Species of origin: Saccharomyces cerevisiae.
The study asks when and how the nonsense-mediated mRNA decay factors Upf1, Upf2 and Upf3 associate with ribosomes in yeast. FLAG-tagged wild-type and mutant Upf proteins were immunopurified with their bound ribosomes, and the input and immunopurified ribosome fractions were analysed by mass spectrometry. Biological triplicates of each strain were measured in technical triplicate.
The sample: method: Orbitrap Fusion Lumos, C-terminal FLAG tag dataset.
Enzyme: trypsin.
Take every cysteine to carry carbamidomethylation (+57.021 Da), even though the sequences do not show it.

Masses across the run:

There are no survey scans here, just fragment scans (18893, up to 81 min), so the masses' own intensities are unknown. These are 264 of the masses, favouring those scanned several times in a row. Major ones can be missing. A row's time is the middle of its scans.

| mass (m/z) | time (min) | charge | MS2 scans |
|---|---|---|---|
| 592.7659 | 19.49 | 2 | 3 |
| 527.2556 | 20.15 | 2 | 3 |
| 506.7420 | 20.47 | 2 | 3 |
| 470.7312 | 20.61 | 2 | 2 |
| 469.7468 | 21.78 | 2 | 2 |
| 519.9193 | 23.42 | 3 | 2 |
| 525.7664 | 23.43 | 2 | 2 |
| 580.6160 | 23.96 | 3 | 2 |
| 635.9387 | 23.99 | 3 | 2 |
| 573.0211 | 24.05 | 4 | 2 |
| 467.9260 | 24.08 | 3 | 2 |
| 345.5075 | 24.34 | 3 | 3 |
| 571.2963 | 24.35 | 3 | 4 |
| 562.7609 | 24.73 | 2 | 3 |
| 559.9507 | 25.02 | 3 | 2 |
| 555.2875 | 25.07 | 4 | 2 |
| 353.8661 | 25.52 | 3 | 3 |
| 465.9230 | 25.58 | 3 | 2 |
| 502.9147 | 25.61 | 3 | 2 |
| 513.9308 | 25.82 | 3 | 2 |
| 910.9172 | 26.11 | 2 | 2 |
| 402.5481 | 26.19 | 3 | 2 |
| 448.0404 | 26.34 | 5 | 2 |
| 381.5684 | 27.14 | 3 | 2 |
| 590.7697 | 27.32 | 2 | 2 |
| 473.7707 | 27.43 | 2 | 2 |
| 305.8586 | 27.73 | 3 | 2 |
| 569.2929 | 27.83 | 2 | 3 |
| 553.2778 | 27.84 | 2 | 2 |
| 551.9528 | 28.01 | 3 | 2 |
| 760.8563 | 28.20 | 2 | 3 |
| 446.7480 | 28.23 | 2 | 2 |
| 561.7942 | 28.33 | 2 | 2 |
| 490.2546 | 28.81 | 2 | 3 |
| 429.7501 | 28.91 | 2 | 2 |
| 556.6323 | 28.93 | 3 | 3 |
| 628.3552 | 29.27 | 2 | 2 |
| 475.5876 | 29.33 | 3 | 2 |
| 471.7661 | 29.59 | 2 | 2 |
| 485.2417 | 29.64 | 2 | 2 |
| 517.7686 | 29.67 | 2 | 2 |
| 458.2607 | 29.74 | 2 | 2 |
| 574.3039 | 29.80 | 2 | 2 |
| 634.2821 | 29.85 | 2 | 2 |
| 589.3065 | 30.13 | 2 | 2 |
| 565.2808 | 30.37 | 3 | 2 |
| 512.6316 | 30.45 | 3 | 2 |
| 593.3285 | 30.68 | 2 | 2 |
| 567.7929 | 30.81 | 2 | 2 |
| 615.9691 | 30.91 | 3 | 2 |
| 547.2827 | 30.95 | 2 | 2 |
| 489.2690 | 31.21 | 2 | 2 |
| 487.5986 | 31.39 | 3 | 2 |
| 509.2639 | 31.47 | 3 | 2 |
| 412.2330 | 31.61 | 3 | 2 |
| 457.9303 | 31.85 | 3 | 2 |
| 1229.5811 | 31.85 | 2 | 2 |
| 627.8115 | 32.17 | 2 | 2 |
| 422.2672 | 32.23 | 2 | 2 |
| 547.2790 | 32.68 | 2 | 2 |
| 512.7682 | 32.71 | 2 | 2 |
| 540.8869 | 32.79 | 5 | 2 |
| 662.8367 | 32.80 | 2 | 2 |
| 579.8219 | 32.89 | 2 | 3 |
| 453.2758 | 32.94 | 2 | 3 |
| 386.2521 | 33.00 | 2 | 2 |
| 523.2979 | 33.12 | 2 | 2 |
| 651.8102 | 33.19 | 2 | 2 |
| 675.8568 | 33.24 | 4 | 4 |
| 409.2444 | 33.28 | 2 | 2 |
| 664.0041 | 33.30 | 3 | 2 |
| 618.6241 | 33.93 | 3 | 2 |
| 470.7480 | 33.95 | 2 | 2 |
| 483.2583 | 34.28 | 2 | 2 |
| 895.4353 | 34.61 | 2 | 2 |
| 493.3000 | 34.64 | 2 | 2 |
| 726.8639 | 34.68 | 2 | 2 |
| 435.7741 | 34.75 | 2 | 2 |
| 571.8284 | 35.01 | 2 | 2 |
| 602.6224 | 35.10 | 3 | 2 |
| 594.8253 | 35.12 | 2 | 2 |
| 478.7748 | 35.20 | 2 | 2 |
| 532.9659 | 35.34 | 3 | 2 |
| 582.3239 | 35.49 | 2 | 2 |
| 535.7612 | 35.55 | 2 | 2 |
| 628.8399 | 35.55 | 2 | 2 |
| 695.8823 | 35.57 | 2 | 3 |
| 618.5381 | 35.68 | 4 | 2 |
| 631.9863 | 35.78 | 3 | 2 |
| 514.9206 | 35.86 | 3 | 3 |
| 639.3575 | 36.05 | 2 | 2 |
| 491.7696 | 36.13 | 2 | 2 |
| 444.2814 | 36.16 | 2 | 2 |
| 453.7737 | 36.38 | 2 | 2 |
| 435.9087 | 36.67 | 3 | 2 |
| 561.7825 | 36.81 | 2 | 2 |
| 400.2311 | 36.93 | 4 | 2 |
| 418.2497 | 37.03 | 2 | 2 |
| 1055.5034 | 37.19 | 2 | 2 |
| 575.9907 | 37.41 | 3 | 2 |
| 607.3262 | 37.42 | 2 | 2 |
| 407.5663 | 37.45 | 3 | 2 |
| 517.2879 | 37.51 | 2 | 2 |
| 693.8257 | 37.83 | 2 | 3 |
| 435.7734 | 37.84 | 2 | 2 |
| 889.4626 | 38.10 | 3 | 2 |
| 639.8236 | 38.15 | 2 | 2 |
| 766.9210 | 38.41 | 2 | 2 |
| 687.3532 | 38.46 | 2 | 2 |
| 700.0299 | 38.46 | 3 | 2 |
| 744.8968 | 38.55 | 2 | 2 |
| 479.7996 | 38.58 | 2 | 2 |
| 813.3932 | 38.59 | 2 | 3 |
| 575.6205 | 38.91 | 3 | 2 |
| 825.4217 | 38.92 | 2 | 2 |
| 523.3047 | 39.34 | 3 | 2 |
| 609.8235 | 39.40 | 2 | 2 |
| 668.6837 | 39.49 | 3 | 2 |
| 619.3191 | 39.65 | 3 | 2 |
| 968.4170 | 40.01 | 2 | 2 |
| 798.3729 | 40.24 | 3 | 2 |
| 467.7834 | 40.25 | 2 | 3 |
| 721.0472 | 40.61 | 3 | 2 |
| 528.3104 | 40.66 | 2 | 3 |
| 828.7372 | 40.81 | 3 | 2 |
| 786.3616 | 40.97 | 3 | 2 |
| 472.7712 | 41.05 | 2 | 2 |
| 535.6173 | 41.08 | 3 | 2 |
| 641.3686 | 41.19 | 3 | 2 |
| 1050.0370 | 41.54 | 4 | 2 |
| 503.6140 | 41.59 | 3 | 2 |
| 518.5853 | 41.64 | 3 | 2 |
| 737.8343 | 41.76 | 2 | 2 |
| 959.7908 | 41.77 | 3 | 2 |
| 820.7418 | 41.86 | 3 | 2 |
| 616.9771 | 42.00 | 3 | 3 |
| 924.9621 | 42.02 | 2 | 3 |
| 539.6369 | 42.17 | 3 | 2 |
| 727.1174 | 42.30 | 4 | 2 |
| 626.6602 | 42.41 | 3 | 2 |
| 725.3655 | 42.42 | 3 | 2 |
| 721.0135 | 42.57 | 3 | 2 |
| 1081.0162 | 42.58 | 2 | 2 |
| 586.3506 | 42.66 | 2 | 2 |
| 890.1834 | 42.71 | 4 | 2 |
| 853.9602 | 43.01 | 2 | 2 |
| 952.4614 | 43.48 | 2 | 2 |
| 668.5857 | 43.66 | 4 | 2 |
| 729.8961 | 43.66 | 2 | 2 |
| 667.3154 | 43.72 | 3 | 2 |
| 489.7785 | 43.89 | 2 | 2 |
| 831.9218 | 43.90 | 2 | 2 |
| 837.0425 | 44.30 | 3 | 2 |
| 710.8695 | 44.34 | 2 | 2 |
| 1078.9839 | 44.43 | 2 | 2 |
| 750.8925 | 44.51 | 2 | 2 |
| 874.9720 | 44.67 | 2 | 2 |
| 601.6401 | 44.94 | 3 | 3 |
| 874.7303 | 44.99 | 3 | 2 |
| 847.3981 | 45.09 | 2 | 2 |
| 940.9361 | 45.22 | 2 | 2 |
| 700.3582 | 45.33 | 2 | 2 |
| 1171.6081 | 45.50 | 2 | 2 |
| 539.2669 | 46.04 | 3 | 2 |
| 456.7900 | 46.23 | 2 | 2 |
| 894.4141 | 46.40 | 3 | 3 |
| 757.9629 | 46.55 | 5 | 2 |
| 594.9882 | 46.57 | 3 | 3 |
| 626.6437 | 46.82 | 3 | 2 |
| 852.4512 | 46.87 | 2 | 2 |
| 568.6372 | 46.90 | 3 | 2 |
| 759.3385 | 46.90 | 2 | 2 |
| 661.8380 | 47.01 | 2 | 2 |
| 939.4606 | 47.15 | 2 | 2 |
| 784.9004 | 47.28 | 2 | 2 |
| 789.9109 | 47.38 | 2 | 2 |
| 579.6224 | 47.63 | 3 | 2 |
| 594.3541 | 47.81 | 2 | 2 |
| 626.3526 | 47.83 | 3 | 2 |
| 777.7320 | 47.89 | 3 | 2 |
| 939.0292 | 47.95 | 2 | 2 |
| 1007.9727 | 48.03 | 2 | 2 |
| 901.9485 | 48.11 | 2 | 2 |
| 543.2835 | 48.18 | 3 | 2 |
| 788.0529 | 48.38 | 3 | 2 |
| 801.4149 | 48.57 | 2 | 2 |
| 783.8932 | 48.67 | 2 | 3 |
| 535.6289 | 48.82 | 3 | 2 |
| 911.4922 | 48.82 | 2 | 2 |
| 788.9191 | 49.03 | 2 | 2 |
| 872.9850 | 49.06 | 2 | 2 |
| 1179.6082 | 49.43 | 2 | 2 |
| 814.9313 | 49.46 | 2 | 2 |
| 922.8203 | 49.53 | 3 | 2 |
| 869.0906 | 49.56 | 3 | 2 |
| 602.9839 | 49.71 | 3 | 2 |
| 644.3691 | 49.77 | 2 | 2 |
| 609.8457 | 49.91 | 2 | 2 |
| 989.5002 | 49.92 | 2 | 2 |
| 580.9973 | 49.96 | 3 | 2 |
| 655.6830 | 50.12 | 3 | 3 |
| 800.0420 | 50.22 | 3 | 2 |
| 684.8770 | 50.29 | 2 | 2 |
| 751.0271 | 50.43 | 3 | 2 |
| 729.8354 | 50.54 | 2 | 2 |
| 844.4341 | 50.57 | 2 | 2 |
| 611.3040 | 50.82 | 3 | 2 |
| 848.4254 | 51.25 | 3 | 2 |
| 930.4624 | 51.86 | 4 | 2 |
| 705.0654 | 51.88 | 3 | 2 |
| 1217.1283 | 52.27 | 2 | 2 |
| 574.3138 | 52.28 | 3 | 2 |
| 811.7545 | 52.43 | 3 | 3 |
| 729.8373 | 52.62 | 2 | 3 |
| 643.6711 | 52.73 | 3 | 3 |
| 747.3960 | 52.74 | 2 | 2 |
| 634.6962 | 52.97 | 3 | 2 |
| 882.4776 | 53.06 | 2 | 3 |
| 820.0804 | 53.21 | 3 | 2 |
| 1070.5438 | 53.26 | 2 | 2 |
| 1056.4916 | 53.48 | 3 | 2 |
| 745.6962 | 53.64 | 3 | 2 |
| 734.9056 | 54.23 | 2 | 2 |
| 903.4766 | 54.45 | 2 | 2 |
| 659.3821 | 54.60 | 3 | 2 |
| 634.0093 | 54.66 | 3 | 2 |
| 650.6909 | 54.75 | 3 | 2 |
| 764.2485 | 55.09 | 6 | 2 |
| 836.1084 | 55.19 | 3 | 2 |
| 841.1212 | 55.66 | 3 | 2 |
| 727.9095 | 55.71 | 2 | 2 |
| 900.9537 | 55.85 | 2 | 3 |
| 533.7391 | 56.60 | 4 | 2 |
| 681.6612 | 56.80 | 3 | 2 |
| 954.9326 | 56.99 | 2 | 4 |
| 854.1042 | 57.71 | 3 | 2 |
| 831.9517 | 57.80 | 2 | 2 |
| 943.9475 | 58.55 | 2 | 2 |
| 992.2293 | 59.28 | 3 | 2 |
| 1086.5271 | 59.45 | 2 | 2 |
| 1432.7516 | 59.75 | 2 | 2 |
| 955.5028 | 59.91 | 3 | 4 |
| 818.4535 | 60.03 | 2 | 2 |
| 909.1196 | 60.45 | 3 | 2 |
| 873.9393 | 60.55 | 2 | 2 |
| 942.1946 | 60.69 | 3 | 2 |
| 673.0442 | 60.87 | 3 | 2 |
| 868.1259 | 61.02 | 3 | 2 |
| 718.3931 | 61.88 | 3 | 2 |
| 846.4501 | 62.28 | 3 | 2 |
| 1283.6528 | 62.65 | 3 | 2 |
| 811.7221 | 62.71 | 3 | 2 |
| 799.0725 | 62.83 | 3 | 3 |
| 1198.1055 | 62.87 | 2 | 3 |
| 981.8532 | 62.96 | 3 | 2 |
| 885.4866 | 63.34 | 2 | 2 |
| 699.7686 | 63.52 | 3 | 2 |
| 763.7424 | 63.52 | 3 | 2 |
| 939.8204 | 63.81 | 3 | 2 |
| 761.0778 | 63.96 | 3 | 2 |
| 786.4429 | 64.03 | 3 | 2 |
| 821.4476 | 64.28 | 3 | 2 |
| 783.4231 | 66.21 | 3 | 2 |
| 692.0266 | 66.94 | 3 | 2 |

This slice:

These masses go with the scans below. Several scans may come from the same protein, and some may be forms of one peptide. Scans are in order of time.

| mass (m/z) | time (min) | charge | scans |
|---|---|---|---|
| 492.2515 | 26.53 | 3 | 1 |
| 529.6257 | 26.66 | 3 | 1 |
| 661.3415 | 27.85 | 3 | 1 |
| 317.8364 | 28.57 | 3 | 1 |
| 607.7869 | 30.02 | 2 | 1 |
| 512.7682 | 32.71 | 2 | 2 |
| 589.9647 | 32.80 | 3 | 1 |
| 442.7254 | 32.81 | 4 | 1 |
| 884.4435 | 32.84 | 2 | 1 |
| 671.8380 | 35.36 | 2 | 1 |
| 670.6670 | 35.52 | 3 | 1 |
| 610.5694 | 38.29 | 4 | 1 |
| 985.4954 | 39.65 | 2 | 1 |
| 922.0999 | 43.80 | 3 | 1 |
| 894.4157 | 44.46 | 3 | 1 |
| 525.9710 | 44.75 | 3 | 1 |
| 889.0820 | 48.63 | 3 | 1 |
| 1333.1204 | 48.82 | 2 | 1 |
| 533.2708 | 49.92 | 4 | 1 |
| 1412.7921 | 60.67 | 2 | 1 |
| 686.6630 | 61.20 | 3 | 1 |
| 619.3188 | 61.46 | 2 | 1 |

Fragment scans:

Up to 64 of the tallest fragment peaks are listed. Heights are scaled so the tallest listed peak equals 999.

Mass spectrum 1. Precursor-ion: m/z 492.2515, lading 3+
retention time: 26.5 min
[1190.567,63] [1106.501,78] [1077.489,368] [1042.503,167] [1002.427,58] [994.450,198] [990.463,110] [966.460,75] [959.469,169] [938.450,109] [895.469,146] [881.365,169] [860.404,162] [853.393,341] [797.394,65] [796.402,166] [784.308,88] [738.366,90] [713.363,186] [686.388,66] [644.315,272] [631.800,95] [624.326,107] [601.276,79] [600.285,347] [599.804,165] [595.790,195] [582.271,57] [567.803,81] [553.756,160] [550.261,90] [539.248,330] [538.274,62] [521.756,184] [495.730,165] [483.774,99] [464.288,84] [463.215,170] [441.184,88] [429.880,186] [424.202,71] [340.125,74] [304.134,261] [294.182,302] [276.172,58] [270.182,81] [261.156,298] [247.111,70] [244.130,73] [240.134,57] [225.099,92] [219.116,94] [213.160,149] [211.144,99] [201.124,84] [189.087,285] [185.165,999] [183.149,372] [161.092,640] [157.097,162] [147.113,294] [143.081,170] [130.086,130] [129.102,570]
Proposed peptides: {"VIGVM(ox)VM(ox)IHSDNK": "99%"}
From: Putative proline--tRNA ligase YHR020W (YHR020W, P38708)
Peak assignments:
y1-H2O 129.102
y1-NH3 130.086
y1 147.113
a2 185.165
b2 213.160
y2-NH3 244.130
y2 261.156
b3 270.182
int(GVM(ox)) 304.134
int(HSD) 340.125
y4 463.215
y9-CH4SO^2 521.756
y9^2 553.756
y5-H2O 582.271
y11-CH4SO^2 599.804
y5 600.285
y11^2 631.800
y6 713.363
y7-CH4SO 796.402
y7 860.404
y8-CH4SO 895.469
y8 959.469
y9-CH4SO 1042.503
y9 1106.501

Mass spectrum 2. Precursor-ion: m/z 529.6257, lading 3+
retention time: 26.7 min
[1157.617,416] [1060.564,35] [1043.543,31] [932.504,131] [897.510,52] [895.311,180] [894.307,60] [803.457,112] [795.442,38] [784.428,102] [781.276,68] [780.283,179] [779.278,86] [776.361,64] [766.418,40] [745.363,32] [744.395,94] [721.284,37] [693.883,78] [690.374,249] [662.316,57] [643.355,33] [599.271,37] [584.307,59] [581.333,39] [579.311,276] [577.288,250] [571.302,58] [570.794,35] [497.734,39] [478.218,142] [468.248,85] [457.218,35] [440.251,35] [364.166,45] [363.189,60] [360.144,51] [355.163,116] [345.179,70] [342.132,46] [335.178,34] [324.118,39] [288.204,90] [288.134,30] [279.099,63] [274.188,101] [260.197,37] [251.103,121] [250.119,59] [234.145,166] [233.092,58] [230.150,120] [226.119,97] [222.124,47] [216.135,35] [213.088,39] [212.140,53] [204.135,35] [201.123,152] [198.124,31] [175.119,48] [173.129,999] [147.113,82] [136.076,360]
Proposed peptides: {"TVTKPQEIIVDESK": "99%"}
From: ATP-dependent RNA helicase MAK5 (MAK5, P38112)
Peak assignments:
y1 147.113
a2 173.129
int(PQ-CO) 198.124
b2 201.123
int(TK-H2O) 212.140
y2-H2O 216.135
int(PQ) 226.119
int(TK) 230.150
y2 234.145
y3-H2O 345.179
int(PQE) 355.163
y3 363.189
b8-H2O^2 440.251
int(PQEI) 468.248
y4 478.218
y10-NH3^2 570.794
y5 577.288
y10^2 579.311
int(PQEII) 581.333
y11^2 643.355
y6 690.374
y12^2 693.883
b7-H2O 766.418
b7 784.428
y7 803.457
b8 897.510
y8 932.504
y9-NH3 1043.543
y9 1060.564
y10 1157.617

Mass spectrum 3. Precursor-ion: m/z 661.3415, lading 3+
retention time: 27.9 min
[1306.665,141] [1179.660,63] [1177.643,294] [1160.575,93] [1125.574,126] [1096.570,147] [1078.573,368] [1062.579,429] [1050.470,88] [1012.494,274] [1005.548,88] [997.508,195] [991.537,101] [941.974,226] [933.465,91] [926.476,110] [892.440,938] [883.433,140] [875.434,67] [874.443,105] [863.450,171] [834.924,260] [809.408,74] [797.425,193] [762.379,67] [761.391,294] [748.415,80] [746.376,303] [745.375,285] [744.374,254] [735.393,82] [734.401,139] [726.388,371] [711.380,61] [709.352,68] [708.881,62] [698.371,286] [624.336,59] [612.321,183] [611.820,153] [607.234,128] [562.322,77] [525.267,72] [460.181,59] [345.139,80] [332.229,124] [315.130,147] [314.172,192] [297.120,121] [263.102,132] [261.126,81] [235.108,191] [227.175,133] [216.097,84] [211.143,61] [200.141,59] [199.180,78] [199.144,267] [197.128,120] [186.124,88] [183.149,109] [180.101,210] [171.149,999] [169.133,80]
Proposed peptides: {"VVDFSQEVSKETATEGKK": "99%"}
From: Putative proline--tRNA ligase YHR020W (YHR020W, P38708)
Peak assignments:
a2 171.149
int(GK) 186.124
b2 199.144
int(SQ) 216.097
int(FS) 235.108
int(DF) 263.102
b3 314.172
y3 332.229
int(SQE) 345.139
y5 562.322
y7 734.401
y14^2 761.391
y15^2 834.924
y8 863.450
y16-H2O^2 883.433
y16^2 892.440
y17-NH3^2 933.465
y17^2 941.974
y9 991.537
y10 1078.573
y11 1177.643

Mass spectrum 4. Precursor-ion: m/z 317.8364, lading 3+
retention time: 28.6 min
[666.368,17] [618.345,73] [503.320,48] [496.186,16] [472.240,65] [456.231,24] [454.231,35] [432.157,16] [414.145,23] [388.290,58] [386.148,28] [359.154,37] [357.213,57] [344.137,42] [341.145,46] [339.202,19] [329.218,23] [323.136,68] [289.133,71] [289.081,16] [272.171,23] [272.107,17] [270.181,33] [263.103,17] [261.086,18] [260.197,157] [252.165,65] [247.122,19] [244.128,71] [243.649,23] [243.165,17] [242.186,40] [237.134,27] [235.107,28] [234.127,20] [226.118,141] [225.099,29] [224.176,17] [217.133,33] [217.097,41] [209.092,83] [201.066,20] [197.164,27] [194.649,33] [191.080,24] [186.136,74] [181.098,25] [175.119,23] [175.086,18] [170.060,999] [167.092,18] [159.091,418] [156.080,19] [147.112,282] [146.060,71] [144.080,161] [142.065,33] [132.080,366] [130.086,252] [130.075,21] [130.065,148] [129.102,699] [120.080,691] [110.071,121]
Proposed peptides: {"WFDDKIK": "99%"}
From: Putative proline--tRNA ligase YHR020W (YHR020W, P38708)
Peak assignments:
imm(F) 120.080
y1-H2O 129.102
y1-NH3 130.086
y1 147.112
imm(W) 159.091
y3-NH3^2 186.136
y3^2 194.649
y2-H2O 242.186
y4-NH3^2 243.649
y4^2 252.165
y2 260.197
int(DKI) 357.213
int(DDK) 359.154
y3 388.290
int(DDKI) 472.240
y4 503.320
y5 618.345

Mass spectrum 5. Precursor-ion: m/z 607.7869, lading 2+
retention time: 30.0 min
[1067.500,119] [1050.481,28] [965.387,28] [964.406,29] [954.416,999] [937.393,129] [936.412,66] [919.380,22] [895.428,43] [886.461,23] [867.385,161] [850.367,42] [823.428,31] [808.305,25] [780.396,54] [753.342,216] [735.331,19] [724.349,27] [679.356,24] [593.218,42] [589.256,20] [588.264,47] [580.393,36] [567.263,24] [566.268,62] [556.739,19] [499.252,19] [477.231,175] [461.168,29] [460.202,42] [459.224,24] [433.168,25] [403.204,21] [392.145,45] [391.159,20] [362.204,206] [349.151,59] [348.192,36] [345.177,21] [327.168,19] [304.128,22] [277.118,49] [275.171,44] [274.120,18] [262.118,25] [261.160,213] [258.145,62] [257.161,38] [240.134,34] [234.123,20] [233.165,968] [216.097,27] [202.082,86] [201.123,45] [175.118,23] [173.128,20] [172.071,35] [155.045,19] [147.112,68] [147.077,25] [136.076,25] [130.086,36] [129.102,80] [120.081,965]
Proposed peptides: {"FLSNFEDSQK": "99%"}
From: a variant or close relative of Putative proline--tRNA ligase YHR020W (YHR020W, P38708)
Peak assignments:
imm(F) 120.081
y1-H2O 129.102
y1-NH3 130.086
y1 147.112
int(LS-CO) 173.128
int(LS) 201.123
int(SN) 202.082
int(SQ) 216.097
a2 233.165
int(NF-CO) 234.123
y2-H2O 257.161
y2-NH3 258.145
b2 261.160
int(NF) 262.118
y2 275.171
int(FE) 277.118
y3-NH3 345.177
b3 348.192
int(SNF) 349.151
y3 362.204
int(NFE) 391.159
int(FED) 392.145
y4-H2O 459.224
y4-NH3 460.202
y4 477.231
y5-H2O 588.264
y6-H2O 735.331
y6 753.342
y7 867.385
y8-H2O 936.412
y8-NH3 937.393
y8 954.416
y9-NH3 1050.481
y9 1067.500

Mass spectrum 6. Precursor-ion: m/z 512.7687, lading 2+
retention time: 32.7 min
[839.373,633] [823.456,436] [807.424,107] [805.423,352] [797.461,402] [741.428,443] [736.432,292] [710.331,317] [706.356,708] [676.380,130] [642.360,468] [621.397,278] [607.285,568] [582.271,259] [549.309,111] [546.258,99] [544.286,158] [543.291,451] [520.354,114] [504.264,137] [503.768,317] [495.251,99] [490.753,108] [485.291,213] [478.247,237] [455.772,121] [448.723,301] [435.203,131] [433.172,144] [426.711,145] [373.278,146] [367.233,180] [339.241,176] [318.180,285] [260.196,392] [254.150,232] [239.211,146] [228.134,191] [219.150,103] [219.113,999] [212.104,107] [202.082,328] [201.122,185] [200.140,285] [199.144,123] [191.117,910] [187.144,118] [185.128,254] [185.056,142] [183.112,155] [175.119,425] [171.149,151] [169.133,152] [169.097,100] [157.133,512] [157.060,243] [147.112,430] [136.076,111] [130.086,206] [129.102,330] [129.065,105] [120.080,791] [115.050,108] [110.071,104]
Proposed peptides: {"SNSDTFLLK": "99%"}
From: ATP-dependent RNA helicase MAK5 (MAK5, P38112)
Peak assignments:
imm(F) 120.080
y1-H2O 129.102
y1-NH3 130.086
y1 147.112
b2-NH3 185.056
b2 202.082
y2 260.196
y3 373.278
precursor-H2O^2 503.768
precursor-NH3^2 504.264
y4 520.354
y5 621.397
y6 736.432
y7 823.456

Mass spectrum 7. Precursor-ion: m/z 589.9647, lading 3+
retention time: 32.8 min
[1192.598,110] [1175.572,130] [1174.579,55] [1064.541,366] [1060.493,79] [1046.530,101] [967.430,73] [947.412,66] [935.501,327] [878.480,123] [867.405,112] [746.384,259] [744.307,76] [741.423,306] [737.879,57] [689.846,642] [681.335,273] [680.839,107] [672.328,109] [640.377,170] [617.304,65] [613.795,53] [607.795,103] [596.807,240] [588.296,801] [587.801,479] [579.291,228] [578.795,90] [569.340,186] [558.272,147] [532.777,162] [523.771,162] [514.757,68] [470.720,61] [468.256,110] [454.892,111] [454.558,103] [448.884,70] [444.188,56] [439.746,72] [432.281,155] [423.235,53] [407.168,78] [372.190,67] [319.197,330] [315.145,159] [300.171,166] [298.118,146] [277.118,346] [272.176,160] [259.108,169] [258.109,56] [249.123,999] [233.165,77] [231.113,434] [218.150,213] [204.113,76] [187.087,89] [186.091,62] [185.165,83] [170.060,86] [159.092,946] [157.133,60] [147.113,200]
Proposed peptides: {"EFLWQEGHTAHLTAK": "99%"}
From: Putative proline--tRNA ligase YHR020W (YHR020W, P38708)
Peak assignments:
y1 147.113
imm(W) 159.092
y2 218.150
a2 249.123
int(QE) 258.109
b2-H2O 259.108
int(LW-CO) 272.176
b2 277.118
int(LW) 300.171
int(WQ) 315.145
y3 319.197
b3-H2O 372.190
int(TAHL) 423.235
y4 432.281
y8^2 439.746
int(WQE) 444.188
y9^2 468.256
y10-H2O^2 523.771
y10^2 532.777
b4-H2O 558.272
y5 569.340
y11-H2O^2 587.801
y11-NH3^2 588.296
y11^2 596.807
y6 640.377
y12-H2O^2 680.839
y12-NH3^2 681.335
y12^2 689.846
y13-NH3^2 737.879
y7 741.423
y13^2 746.384
y8 878.480
y9 935.501
y10-H2O 1046.530
y10 1064.541
y11-NH3 1175.572
y11 1192.598

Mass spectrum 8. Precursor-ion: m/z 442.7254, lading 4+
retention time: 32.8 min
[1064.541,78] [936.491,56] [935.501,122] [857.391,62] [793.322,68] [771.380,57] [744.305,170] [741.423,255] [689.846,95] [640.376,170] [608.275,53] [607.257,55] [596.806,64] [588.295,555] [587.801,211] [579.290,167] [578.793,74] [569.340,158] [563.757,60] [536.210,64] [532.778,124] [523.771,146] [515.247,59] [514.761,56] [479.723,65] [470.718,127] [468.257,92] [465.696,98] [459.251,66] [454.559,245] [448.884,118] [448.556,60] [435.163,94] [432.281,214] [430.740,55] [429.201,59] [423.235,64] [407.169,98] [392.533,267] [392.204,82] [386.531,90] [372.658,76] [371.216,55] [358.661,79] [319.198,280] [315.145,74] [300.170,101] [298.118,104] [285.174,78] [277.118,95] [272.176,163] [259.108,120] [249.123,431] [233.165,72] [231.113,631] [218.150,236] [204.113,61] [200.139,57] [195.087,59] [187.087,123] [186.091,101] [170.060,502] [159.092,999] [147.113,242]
The same neutral mass as scan 7, in a different charge state and at about the same time. The peaks in common include that scan's y6, y7, y9, y9^2, y10, y10^2, y11^2 and y12^2.
Proposed peptides: {"EFLWQEGHTAHLTAK": "99%"}
From: Putative proline--tRNA ligase YHR020W (YHR020W, P38708)
Peak assignments:
y1 147.113
imm(W) 159.092
int(GH) 195.087
y2-H2O 200.139
y2 218.150
a2 249.123
b2-H2O 259.108
int(LW-CO) 272.176
b2 277.118
y5^2 285.174
int(LW) 300.170
int(WQ) 315.145
y3 319.198
y7^2 371.216
int(TAHL) 423.235
y8-H2O^2 430.740
y4 432.281
y9-H2O^2 459.251
y9^2 468.257
y10-H2O^2 523.771
y10^2 532.778
y5 569.340
y11-H2O^2 587.801
y11-NH3^2 588.295
y11^2 596.806
y6 640.376
y12^2 689.846
y7 741.423
y9 935.501
y10 1064.541

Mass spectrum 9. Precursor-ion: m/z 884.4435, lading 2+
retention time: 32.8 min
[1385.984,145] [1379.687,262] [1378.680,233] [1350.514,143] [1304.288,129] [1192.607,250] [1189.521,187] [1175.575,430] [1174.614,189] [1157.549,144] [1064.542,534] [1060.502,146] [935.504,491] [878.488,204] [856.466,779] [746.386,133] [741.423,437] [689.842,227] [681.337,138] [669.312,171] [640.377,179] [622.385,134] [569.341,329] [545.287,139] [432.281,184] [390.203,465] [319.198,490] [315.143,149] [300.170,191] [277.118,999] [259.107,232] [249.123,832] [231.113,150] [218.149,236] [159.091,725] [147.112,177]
The same neutral mass as scan 8, at another charge and at about the same time. The peaks in common include scan 8's y3, y4, y5, y6, y7, y9, y10 and y12^2.
Proposed peptides: {"EFLWQEGHTAHLTAK": "99%"}
From: Putative proline--tRNA ligase YHR020W (YHR020W, P38708)
Peak assignments:
y1 147.112
imm(W) 159.091
y2 218.149
a2 249.123
b2-H2O 259.107
b2 277.118
int(LW) 300.170
int(WQ) 315.143
y3 319.198
b3 390.203
y4 432.281
y5 569.341
y6 640.377
y12-NH3^2 681.337
y12^2 689.842
y7 741.423
y13^2 746.386
y8 878.488
y9 935.504
y10 1064.542
y11-NH3 1175.575
y11 1192.607
y12 1378.680
y12 iso1 1379.687

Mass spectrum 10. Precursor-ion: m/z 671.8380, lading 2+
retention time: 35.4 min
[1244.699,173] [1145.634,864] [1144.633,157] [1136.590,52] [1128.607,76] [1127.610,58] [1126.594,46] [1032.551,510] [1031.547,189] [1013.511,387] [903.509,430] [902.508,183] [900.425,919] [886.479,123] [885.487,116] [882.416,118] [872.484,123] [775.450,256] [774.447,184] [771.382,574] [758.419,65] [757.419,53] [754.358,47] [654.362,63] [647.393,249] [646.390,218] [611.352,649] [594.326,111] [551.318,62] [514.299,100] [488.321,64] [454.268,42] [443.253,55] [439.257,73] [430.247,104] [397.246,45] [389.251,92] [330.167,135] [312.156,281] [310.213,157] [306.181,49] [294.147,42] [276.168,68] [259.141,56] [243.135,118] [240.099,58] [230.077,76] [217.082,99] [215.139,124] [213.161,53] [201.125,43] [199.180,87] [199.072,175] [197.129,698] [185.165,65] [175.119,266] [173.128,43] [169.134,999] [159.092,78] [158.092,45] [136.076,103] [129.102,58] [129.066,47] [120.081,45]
Proposed peptides: {"ESLIECPPLER": "99%"}
From: ATP-dependent RNA helicase MAK5 (MAK5, P38112)
Peak assignments:
y1-NH3 158.092
y1 175.119
b2-H2O 199.072
b2 217.082
y5^2 306.181
b3-H2O 312.156
b3 330.167
b4 443.253
y4 514.299
y5-NH3 594.326
y5 611.352
y6-NH3 754.358
y6 771.382
y7-H2O 882.416
y7 900.425
y8 1013.511
y9 1126.594

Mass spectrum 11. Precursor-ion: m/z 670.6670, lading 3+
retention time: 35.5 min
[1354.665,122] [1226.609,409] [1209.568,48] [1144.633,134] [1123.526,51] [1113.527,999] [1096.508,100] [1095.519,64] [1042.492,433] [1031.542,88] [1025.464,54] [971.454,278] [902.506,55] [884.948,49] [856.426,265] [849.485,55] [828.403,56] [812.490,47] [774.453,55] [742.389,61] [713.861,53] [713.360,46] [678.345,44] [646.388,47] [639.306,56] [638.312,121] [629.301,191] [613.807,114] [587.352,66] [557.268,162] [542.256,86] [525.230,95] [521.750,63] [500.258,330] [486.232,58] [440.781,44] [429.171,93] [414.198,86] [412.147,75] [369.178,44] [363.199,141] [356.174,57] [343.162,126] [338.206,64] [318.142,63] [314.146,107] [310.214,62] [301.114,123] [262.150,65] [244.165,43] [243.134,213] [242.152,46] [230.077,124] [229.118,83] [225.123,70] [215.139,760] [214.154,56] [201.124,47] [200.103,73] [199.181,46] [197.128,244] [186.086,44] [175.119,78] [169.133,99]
Proposed peptides: {"EIIDNAQIAADNLEHTSR": "99%"}
From: DNA mismatch repair protein MSH6 (MSH6, Q03834)
Peak assignments:
y1 175.119
int(NA) 186.086
int(AQ) 200.103
int(ID-CO) 201.124
int(QI-CO) 214.154
a2 215.139
b2-H2O 225.123
int(ID) 229.118
int(DN) 230.077
int(QI) 242.152
b2 243.134
y2 262.150
int(DNA) 301.114
int(NAQ) 314.146
b3-H2O 338.206
int(IDN) 343.162
y3 363.199
int(IDNA) 414.198
int(DNAQ) 429.171
y8^2 486.232
y4 500.258
y9^2 521.750
y10^2 557.268
y11^2 613.807
y5 629.301
b6-H2O 638.312
b6-NH3 639.306
y13^2 713.360
y13^2 iso1 713.861
y6 742.389
y7 856.426
y8 971.454
y9-NH3 1025.464
y9 1042.492
y10-H2O 1095.519
y10-NH3 1096.508
y10 1113.527
y11 1226.609
y12 1354.665

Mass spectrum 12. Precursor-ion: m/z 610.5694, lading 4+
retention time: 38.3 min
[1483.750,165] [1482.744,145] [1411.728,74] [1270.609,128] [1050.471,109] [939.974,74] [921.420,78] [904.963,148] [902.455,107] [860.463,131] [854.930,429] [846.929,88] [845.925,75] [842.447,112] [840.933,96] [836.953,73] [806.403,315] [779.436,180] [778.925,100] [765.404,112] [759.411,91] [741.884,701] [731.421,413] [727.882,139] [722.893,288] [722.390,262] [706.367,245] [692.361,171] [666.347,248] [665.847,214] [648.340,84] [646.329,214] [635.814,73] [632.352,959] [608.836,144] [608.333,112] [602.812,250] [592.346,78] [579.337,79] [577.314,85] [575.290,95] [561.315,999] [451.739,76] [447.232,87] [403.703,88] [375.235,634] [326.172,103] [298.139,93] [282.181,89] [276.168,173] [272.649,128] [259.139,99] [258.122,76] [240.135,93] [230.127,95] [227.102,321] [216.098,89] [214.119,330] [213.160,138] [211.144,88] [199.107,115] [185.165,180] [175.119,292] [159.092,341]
Proposed peptides: {"VLEKEKDHVEGFAPEVAWVTR": "99%"}
From: Putative proline--tRNA ligase YHR020W (YHR020W, P38708)
Peak assignments:
imm(W) 159.092
y1 175.119
a2 185.165
int(PE-CO) 199.107
b2 213.160
int(PE) 227.102
int(AW-CO) 230.127
int(AW) 258.122
y2-NH3 259.139
y4-NH3^2 272.649
y2 276.168
int(APE) 298.139
int(PEV) 326.172
y3 375.235
y4 561.315
y5 632.352
b12^2 706.367
y6 731.421
b13^2 741.884
b15-H2O^2 845.925
b15^2 854.930
y7 860.463
b17^2 939.974
b12 1411.728

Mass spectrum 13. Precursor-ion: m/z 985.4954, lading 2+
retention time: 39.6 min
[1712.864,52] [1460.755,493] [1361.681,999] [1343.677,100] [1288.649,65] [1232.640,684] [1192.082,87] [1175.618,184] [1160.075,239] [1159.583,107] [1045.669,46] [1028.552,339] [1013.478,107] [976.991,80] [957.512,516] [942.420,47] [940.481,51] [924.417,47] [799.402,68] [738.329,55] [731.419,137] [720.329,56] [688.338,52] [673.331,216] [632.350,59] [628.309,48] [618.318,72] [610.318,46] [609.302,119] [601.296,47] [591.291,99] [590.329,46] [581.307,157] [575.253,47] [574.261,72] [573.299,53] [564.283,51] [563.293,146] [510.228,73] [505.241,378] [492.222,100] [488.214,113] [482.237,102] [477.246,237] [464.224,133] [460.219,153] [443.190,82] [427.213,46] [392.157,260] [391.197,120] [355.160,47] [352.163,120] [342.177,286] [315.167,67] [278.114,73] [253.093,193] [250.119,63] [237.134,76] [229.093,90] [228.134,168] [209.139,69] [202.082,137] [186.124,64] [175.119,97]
Relative to scan 12, this peptide measures about 469.27 Da lighter. The peaks in common include scan 12's y1, y5 and y6.
Proposed peptides: {"EKDHVEGFAPEVAWVTR": "99%"}
From: Putative proline--tRNA ligase YHR020W (YHR020W, P38708)
Peak assignments:
y1 175.119
int(HV-CO) 209.139
int(HV) 237.134
int(DH) 253.093
int(DHV) 352.163
b3-H2O 355.160
a4 482.237
b4-H2O 492.222
b4 510.228
a5 581.307
b5-H2O 591.291
b5 609.302
y5 632.350
b6-H2O 720.329
y6 731.419
b6 738.329
y14^2 799.402
b8-H2O 924.417
y8-NH3 940.481
b8 942.420
y8 957.512
precursor-NH3^2 976.991
b9 1013.478
y9 1028.552
y10 1175.618
y11 1232.640
y12-H2O 1343.677
y12 1361.681
y13 1460.755

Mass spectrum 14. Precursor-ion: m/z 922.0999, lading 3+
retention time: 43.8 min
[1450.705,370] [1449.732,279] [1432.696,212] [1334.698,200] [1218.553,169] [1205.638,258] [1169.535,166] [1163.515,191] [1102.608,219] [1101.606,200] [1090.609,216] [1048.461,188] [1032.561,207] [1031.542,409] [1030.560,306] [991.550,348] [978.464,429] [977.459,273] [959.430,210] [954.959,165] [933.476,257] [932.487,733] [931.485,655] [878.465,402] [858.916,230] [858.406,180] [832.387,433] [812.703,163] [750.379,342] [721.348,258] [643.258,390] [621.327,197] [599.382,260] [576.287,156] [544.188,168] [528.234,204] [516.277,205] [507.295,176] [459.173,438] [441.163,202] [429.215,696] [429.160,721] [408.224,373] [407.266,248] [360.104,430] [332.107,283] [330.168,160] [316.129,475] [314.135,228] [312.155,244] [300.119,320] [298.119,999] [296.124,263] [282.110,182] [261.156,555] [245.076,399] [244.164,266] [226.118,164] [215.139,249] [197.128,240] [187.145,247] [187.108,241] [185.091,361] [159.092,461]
Proposed peptides: {"LTDPSEDVDEDVDEDVLKENVFNK": "90%"}
From: ATP-dependent RNA helicase MAK5 (MAK5, P38112)
Peak assignments:
a2 187.145
b2-H2O 197.128
b2 215.139
y2 261.156
int(DPS-H2O) 282.110
int(TDP-H2O) 296.124
int(DPS) 300.119
b3-H2O 312.155
int(TDP) 314.135
b3 330.168
int(SED) 332.107
int(DED) 360.104
y3 408.224
int(DPSE) 429.160
int(EDVD) 459.173
y4 507.295
y5 621.327
int(PSEDVD) 643.258
y6 750.379
y7 878.465
y8 991.550
y9 1090.609
y20^2 1169.535
y10 1205.638
y11 1334.698
y12-NH3 1432.696
y12 1449.732

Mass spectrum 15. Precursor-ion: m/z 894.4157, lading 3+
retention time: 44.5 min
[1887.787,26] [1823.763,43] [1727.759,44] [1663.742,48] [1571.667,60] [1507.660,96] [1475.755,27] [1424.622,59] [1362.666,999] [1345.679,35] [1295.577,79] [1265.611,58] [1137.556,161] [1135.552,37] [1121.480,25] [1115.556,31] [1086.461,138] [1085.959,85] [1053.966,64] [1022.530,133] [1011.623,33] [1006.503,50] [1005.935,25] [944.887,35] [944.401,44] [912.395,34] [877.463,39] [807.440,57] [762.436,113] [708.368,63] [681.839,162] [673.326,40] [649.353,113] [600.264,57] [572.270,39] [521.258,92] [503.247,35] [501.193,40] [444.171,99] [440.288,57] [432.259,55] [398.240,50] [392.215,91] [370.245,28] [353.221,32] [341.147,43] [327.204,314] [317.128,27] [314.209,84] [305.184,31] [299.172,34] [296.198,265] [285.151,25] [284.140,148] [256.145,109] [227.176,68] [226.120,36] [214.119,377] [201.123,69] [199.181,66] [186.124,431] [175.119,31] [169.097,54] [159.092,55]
Proposed peptides: {"NVILAPWCGVM(ox)ECEEDIKESSAK": "99%"}
From: Putative proline--tRNA ligase YHR020W (YHR020W, P38708)
Peak assignments:
imm(W) 159.092
a2 186.124
y2-NH3 201.123
b2 214.119
y3 305.184
int(CGV) 317.128
b3 327.204
y4 392.215
b4 440.288
int(PWC) 444.171
int(PWCG) 501.193
y5-H2O 503.247
y5 521.258
int(PWCGV) 600.264
y6 649.353
y7 762.436
y8 877.463
y16-CH4SO^2 912.395
y16^2 944.401
y9 1006.503
y18-CH4SO^2 1053.966
y18^2 1085.959
y18^2 iso1 1086.461
y19^2 1121.480
y10 1135.552
y11 1295.577
y12 1424.622
y13-CH4SO 1507.660
y13 1571.667
y15-CH4SO 1663.742
y15 1727.759
y16 1887.787

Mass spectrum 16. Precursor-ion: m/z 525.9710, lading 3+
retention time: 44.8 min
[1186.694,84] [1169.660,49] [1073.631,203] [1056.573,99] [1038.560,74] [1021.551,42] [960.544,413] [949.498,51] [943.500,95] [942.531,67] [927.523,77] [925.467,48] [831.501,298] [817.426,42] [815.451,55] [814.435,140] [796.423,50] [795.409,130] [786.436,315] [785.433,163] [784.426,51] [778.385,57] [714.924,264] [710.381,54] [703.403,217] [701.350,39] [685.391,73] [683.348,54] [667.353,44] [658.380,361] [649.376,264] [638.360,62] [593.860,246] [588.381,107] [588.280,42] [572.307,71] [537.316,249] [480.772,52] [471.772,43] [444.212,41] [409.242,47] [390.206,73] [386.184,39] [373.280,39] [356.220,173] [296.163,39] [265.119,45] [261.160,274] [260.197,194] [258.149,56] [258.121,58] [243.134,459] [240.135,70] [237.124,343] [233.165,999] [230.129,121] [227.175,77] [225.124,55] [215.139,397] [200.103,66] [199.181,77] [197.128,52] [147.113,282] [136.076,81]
Proposed peptides: {"FLELLEKDNTLIK": "99%"}
From: ATP-dependent RNA helicase MAK5 (MAK5, P38112)
Peak assignments:
y1 147.113
int(TL-H2O) 197.128
int(LL-CO) 199.181
int(TL) 215.139
int(LE-H2O) 225.124
int(LL) 227.175
a2 233.165
int(EK-H2O) 240.135
int(LE) 243.134
int(EK) 258.149
y2 260.197
b2 261.160
int(LEL) 356.220
y3 373.280
b3 390.206
int(DNTL) 444.212
y8-H2O^2 471.772
y8^2 480.772
y9^2 537.316
y5 588.381
y10^2 593.860
y11-H2O^2 649.376
y11^2 658.380
y6-H2O 685.391
y6 703.403
y12^2 714.924
y7 831.501
y8-H2O 942.531
y8-NH3 943.500
y8 960.544
y9 1073.631
y10-NH3 1169.660
y10 1186.694

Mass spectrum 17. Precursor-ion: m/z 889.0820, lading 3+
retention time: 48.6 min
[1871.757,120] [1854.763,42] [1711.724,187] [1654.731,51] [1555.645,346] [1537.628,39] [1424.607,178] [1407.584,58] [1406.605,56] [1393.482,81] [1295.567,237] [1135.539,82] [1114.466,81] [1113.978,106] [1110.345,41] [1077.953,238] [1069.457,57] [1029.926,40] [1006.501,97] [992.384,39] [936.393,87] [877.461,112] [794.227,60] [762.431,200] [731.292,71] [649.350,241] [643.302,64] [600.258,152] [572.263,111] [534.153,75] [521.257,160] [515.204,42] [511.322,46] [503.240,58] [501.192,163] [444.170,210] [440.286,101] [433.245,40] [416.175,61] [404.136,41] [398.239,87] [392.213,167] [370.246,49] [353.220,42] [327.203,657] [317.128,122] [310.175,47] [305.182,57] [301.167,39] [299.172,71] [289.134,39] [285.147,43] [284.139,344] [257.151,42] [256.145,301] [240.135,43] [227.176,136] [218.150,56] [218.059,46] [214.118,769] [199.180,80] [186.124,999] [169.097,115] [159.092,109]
Against scan 15, the neutral mass is about 16.00 Da lighter. Recurring here: scan 15's y5, y6, y7, y8, y9, y10, y11 and y12. Moved by the same mass, divided by the ion's charge: scan 15's y13 to 1555.645, y15 to 1711.724, y16 to 1871.757, y16^2 to 936.393, y18^2 to 1077.953.
Proposed peptides: {"NVILAPWCGVMECEEDIKESSAK": "99%"}
From: Putative proline--tRNA ligase YHR020W (YHR020W, P38708)
Peak assignments:
imm(W) 159.092
int(AP) 169.097
a2 186.124
int(IL-CO) 199.180
b2 214.118
int(CG) 218.059
y2 218.150
int(IL) 227.176
int(PW-CO) 256.145
int(PW) 284.139
y3 305.182
b3-NH3 310.175
int(CGV) 317.128
b3 327.203
y4 392.213
int(WCG) 404.136
b4 440.286
int(PWC) 444.170
int(PWCG) 501.192
y5-H2O 503.240
b5 511.322
int(APWC) 515.204
y5 521.257
int(CEED) 534.153
int(PWCGV) 600.258
y6 649.350
y7 762.431
y8 877.461
y16^2 936.393
y9 1006.501
y18-NH3^2 1069.457
y18^2 1077.953
y10 1135.539
y11 1295.567
y12-H2O 1406.605
y12-NH3 1407.584
y12 1424.607
y13-H2O 1537.628
y13 1555.645
y14 1654.731
y15 1711.724
y16-NH3 1854.763
y16 1871.757

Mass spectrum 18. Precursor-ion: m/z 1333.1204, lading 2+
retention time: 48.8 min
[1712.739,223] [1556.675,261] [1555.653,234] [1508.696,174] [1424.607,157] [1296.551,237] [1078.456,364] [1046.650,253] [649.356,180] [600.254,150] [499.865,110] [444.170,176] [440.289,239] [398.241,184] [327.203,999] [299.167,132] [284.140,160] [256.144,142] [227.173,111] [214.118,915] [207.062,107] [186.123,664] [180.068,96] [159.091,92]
Same neutral mass as scan 17, at another charge and at about the same time. Recurring here: scan 17's b2, b3, b4, y6, y12 and y13.
Proposed peptides: {"NVILAPWCGVMECEEDIKESSAK": "90%"}
From: Putative proline--tRNA ligase YHR020W (YHR020W, P38708)
Peak assignments:
imm(W) 159.091
a2 186.123
b2 214.118
int(IL) 227.173
int(PW-CO) 256.144
int(PW) 284.140
b3 327.203
b4 440.289
int(PWC) 444.170
y6 649.356
y12 1424.607
y13 1555.653

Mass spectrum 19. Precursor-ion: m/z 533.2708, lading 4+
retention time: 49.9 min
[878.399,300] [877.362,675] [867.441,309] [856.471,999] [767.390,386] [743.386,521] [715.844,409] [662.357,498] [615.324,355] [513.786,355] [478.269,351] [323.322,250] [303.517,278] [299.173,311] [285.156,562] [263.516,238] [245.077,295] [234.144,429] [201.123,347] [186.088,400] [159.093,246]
Proposed peptides: {"FKNNEDELNAVIQHLMSK": "90%"}
From: ATP-dependent RNA helicase MAK5 (MAK5, P38112)
Peak assignments:
int(NA) 186.088
y2 234.144
int(ED) 245.077
int(NAV) 285.156
int(LNA) 299.173
y4 478.269
y9^2 513.786
y5 615.324
y6 743.386
y7 856.471
b7 877.362

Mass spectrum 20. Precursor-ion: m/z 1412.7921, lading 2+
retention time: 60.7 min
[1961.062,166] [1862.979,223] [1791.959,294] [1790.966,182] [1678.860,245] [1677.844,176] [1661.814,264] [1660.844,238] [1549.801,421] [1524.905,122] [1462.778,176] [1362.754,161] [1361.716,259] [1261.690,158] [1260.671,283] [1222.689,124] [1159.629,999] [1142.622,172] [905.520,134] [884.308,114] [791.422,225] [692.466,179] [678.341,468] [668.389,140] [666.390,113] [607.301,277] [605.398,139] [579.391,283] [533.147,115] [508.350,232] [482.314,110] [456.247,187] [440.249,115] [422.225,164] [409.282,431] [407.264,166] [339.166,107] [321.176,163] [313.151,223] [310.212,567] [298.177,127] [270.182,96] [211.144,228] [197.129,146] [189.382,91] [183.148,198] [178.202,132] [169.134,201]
Proposed peptides: {"SATPVPIVVVALQSTTTPSALIANATSSK": "99%"}
From: Putative proline--tRNA ligase YHR020W (YHR020W, P38708)
Peak assignments:
int(PV-CO) 169.134
int(PI-CO) 183.148
int(PV) 197.129
int(PI) 211.144
int(VVA) 270.182
int(TPV) 298.177
int(VPI) 310.212
y3 321.176
b4-H2O 339.166
int(PVPI) 407.264
int(VPIV) 409.282
y4 422.225
b5 456.247
int(PIVVV) 508.350
int(PVPIVV) 605.398
y6 607.301
b7 666.390
y7 678.341
y8 791.422
y12-NH3 1142.622
y12 1159.629
y13 1260.671
y14 1361.716
y15 1462.778
y16 1549.801
y17-NH3 1660.844
y17 1677.844
y17 iso1 1678.860
y18 1790.966
y18 iso1 1791.959
y20 1961.062

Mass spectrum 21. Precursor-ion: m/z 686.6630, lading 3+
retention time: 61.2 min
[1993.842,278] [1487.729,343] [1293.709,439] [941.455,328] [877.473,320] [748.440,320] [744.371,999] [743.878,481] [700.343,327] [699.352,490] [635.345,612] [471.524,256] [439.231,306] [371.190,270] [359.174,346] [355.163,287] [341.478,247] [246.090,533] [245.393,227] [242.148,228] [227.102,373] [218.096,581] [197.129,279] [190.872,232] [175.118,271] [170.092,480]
Proposed peptides: {"IQELEDELM(ox)EILM(ox)TYR": "90%"}
From: DNA mismatch repair protein MSH6 (MSH6, Q03834)
Peak assignments:
y1 175.118
b2 242.148
b3 371.190
y3 439.231
y5-CH4SO 635.345
y5 699.352
y7-CH4SO 877.473

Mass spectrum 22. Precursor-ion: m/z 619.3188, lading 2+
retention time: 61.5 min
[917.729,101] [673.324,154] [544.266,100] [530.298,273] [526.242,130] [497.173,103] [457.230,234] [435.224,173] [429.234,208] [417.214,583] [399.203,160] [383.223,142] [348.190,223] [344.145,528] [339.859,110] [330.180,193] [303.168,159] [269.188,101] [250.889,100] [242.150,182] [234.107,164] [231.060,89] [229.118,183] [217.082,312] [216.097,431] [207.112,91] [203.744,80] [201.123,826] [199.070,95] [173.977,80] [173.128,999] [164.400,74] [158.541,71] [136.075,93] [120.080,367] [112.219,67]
Proposed peptides: {"SLFSIIDDLQS": "90%"}
From: DNA mismatch repair protein MSH6 (MSH6, Q03834)
Peak assignments:
imm(F) 120.080
a2 173.128
b2 201.123
y2-H2O 216.097
y2-NH3 217.082
int(ID) 229.118
int(DD) 231.060
y2 234.107
int(LQ) 242.150
b3-H2O 330.180
int(IDD) 344.145
b3 348.190
b4-H2O 417.214
int(SIID) 429.234
b4 435.224
int(IIDD) 457.230
b5-H2O 530.298

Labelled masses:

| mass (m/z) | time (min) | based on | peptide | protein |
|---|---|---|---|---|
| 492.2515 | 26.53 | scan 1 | VIGVM(ox)VM(ox)IHSDNK | YHR020W |
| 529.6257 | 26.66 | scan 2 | TVTKPQEIIVDESK | MAK5 |
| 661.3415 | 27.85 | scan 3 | VVDFSQEVSKETATEGKK | YHR020W |
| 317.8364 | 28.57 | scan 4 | WFDDKIK | YHR020W |
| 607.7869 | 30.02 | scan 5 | FLSNFEDSQK | a variant or close relative of YHR020W |
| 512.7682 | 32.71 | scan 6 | SNSDTFLLK | MAK5 |
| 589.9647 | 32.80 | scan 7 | EFLWQEGHTAHLTAK | YHR020W |
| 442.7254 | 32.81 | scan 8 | EFLWQEGHTAHLTAK | YHR020W |
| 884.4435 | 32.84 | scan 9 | EFLWQEGHTAHLTAK | YHR020W |
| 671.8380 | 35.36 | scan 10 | ESLIECPPLER | MAK5 |
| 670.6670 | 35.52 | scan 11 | EIIDNAQIAADNLEHTSR | MSH6 |
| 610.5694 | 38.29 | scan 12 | VLEKEKDHVEGFAPEVAWVTR | YHR020W |
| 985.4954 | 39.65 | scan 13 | EKDHVEGFAPEVAWVTR | YHR020W |
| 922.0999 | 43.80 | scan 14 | LTDPSEDVDEDVDEDVLKENVFNK | MAK5 |
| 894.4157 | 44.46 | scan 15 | NVILAPWCGVM(ox)ECEEDIKESSAK | YHR020W |
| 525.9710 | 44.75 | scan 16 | FLELLEKDNTLIK | MAK5 |
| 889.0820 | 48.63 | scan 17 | NVILAPWCGVMECEEDIKESSAK | YHR020W |
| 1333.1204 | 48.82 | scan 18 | NVILAPWCGVMECEEDIKESSAK | YHR020W |
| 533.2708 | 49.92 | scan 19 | FKNNEDELNAVIQHLMSK | MAK5 |
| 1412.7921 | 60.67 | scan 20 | SATPVPIVVVALQSTTTPSALIANATSSK | YHR020W |
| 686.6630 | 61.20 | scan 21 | IQELEDELM(ox)EILM(ox)TYR | MSH6 |
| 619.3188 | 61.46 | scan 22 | SLFSIIDDLQS | MSH6 |

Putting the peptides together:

- Scans 1, 3, 4, 5, 7, 8, 9, 12, 13, 15, 17, 18 and 20: 9 peptides of Putative proline--tRNA ligase YHR020W (YHR020W, P38708) or of its close relatives.
- Scans 2, 6, 10, 14, 16 and 19: 6 peptides of ATP-dependent RNA helicase MAK5 (MAK5, P38112). These scans cover residues 12-25, 134-157, 310-322, 400-417, 441-451 and 686-694 of its 773 residues.
- Scans 11, 21 and 22: 3 peptides of DNA mismatch repair protein MSH6 (MSH6, Q03834). These scans cover residues 792-807, 1154-1171 and 1232-1242 of its 1242 residues.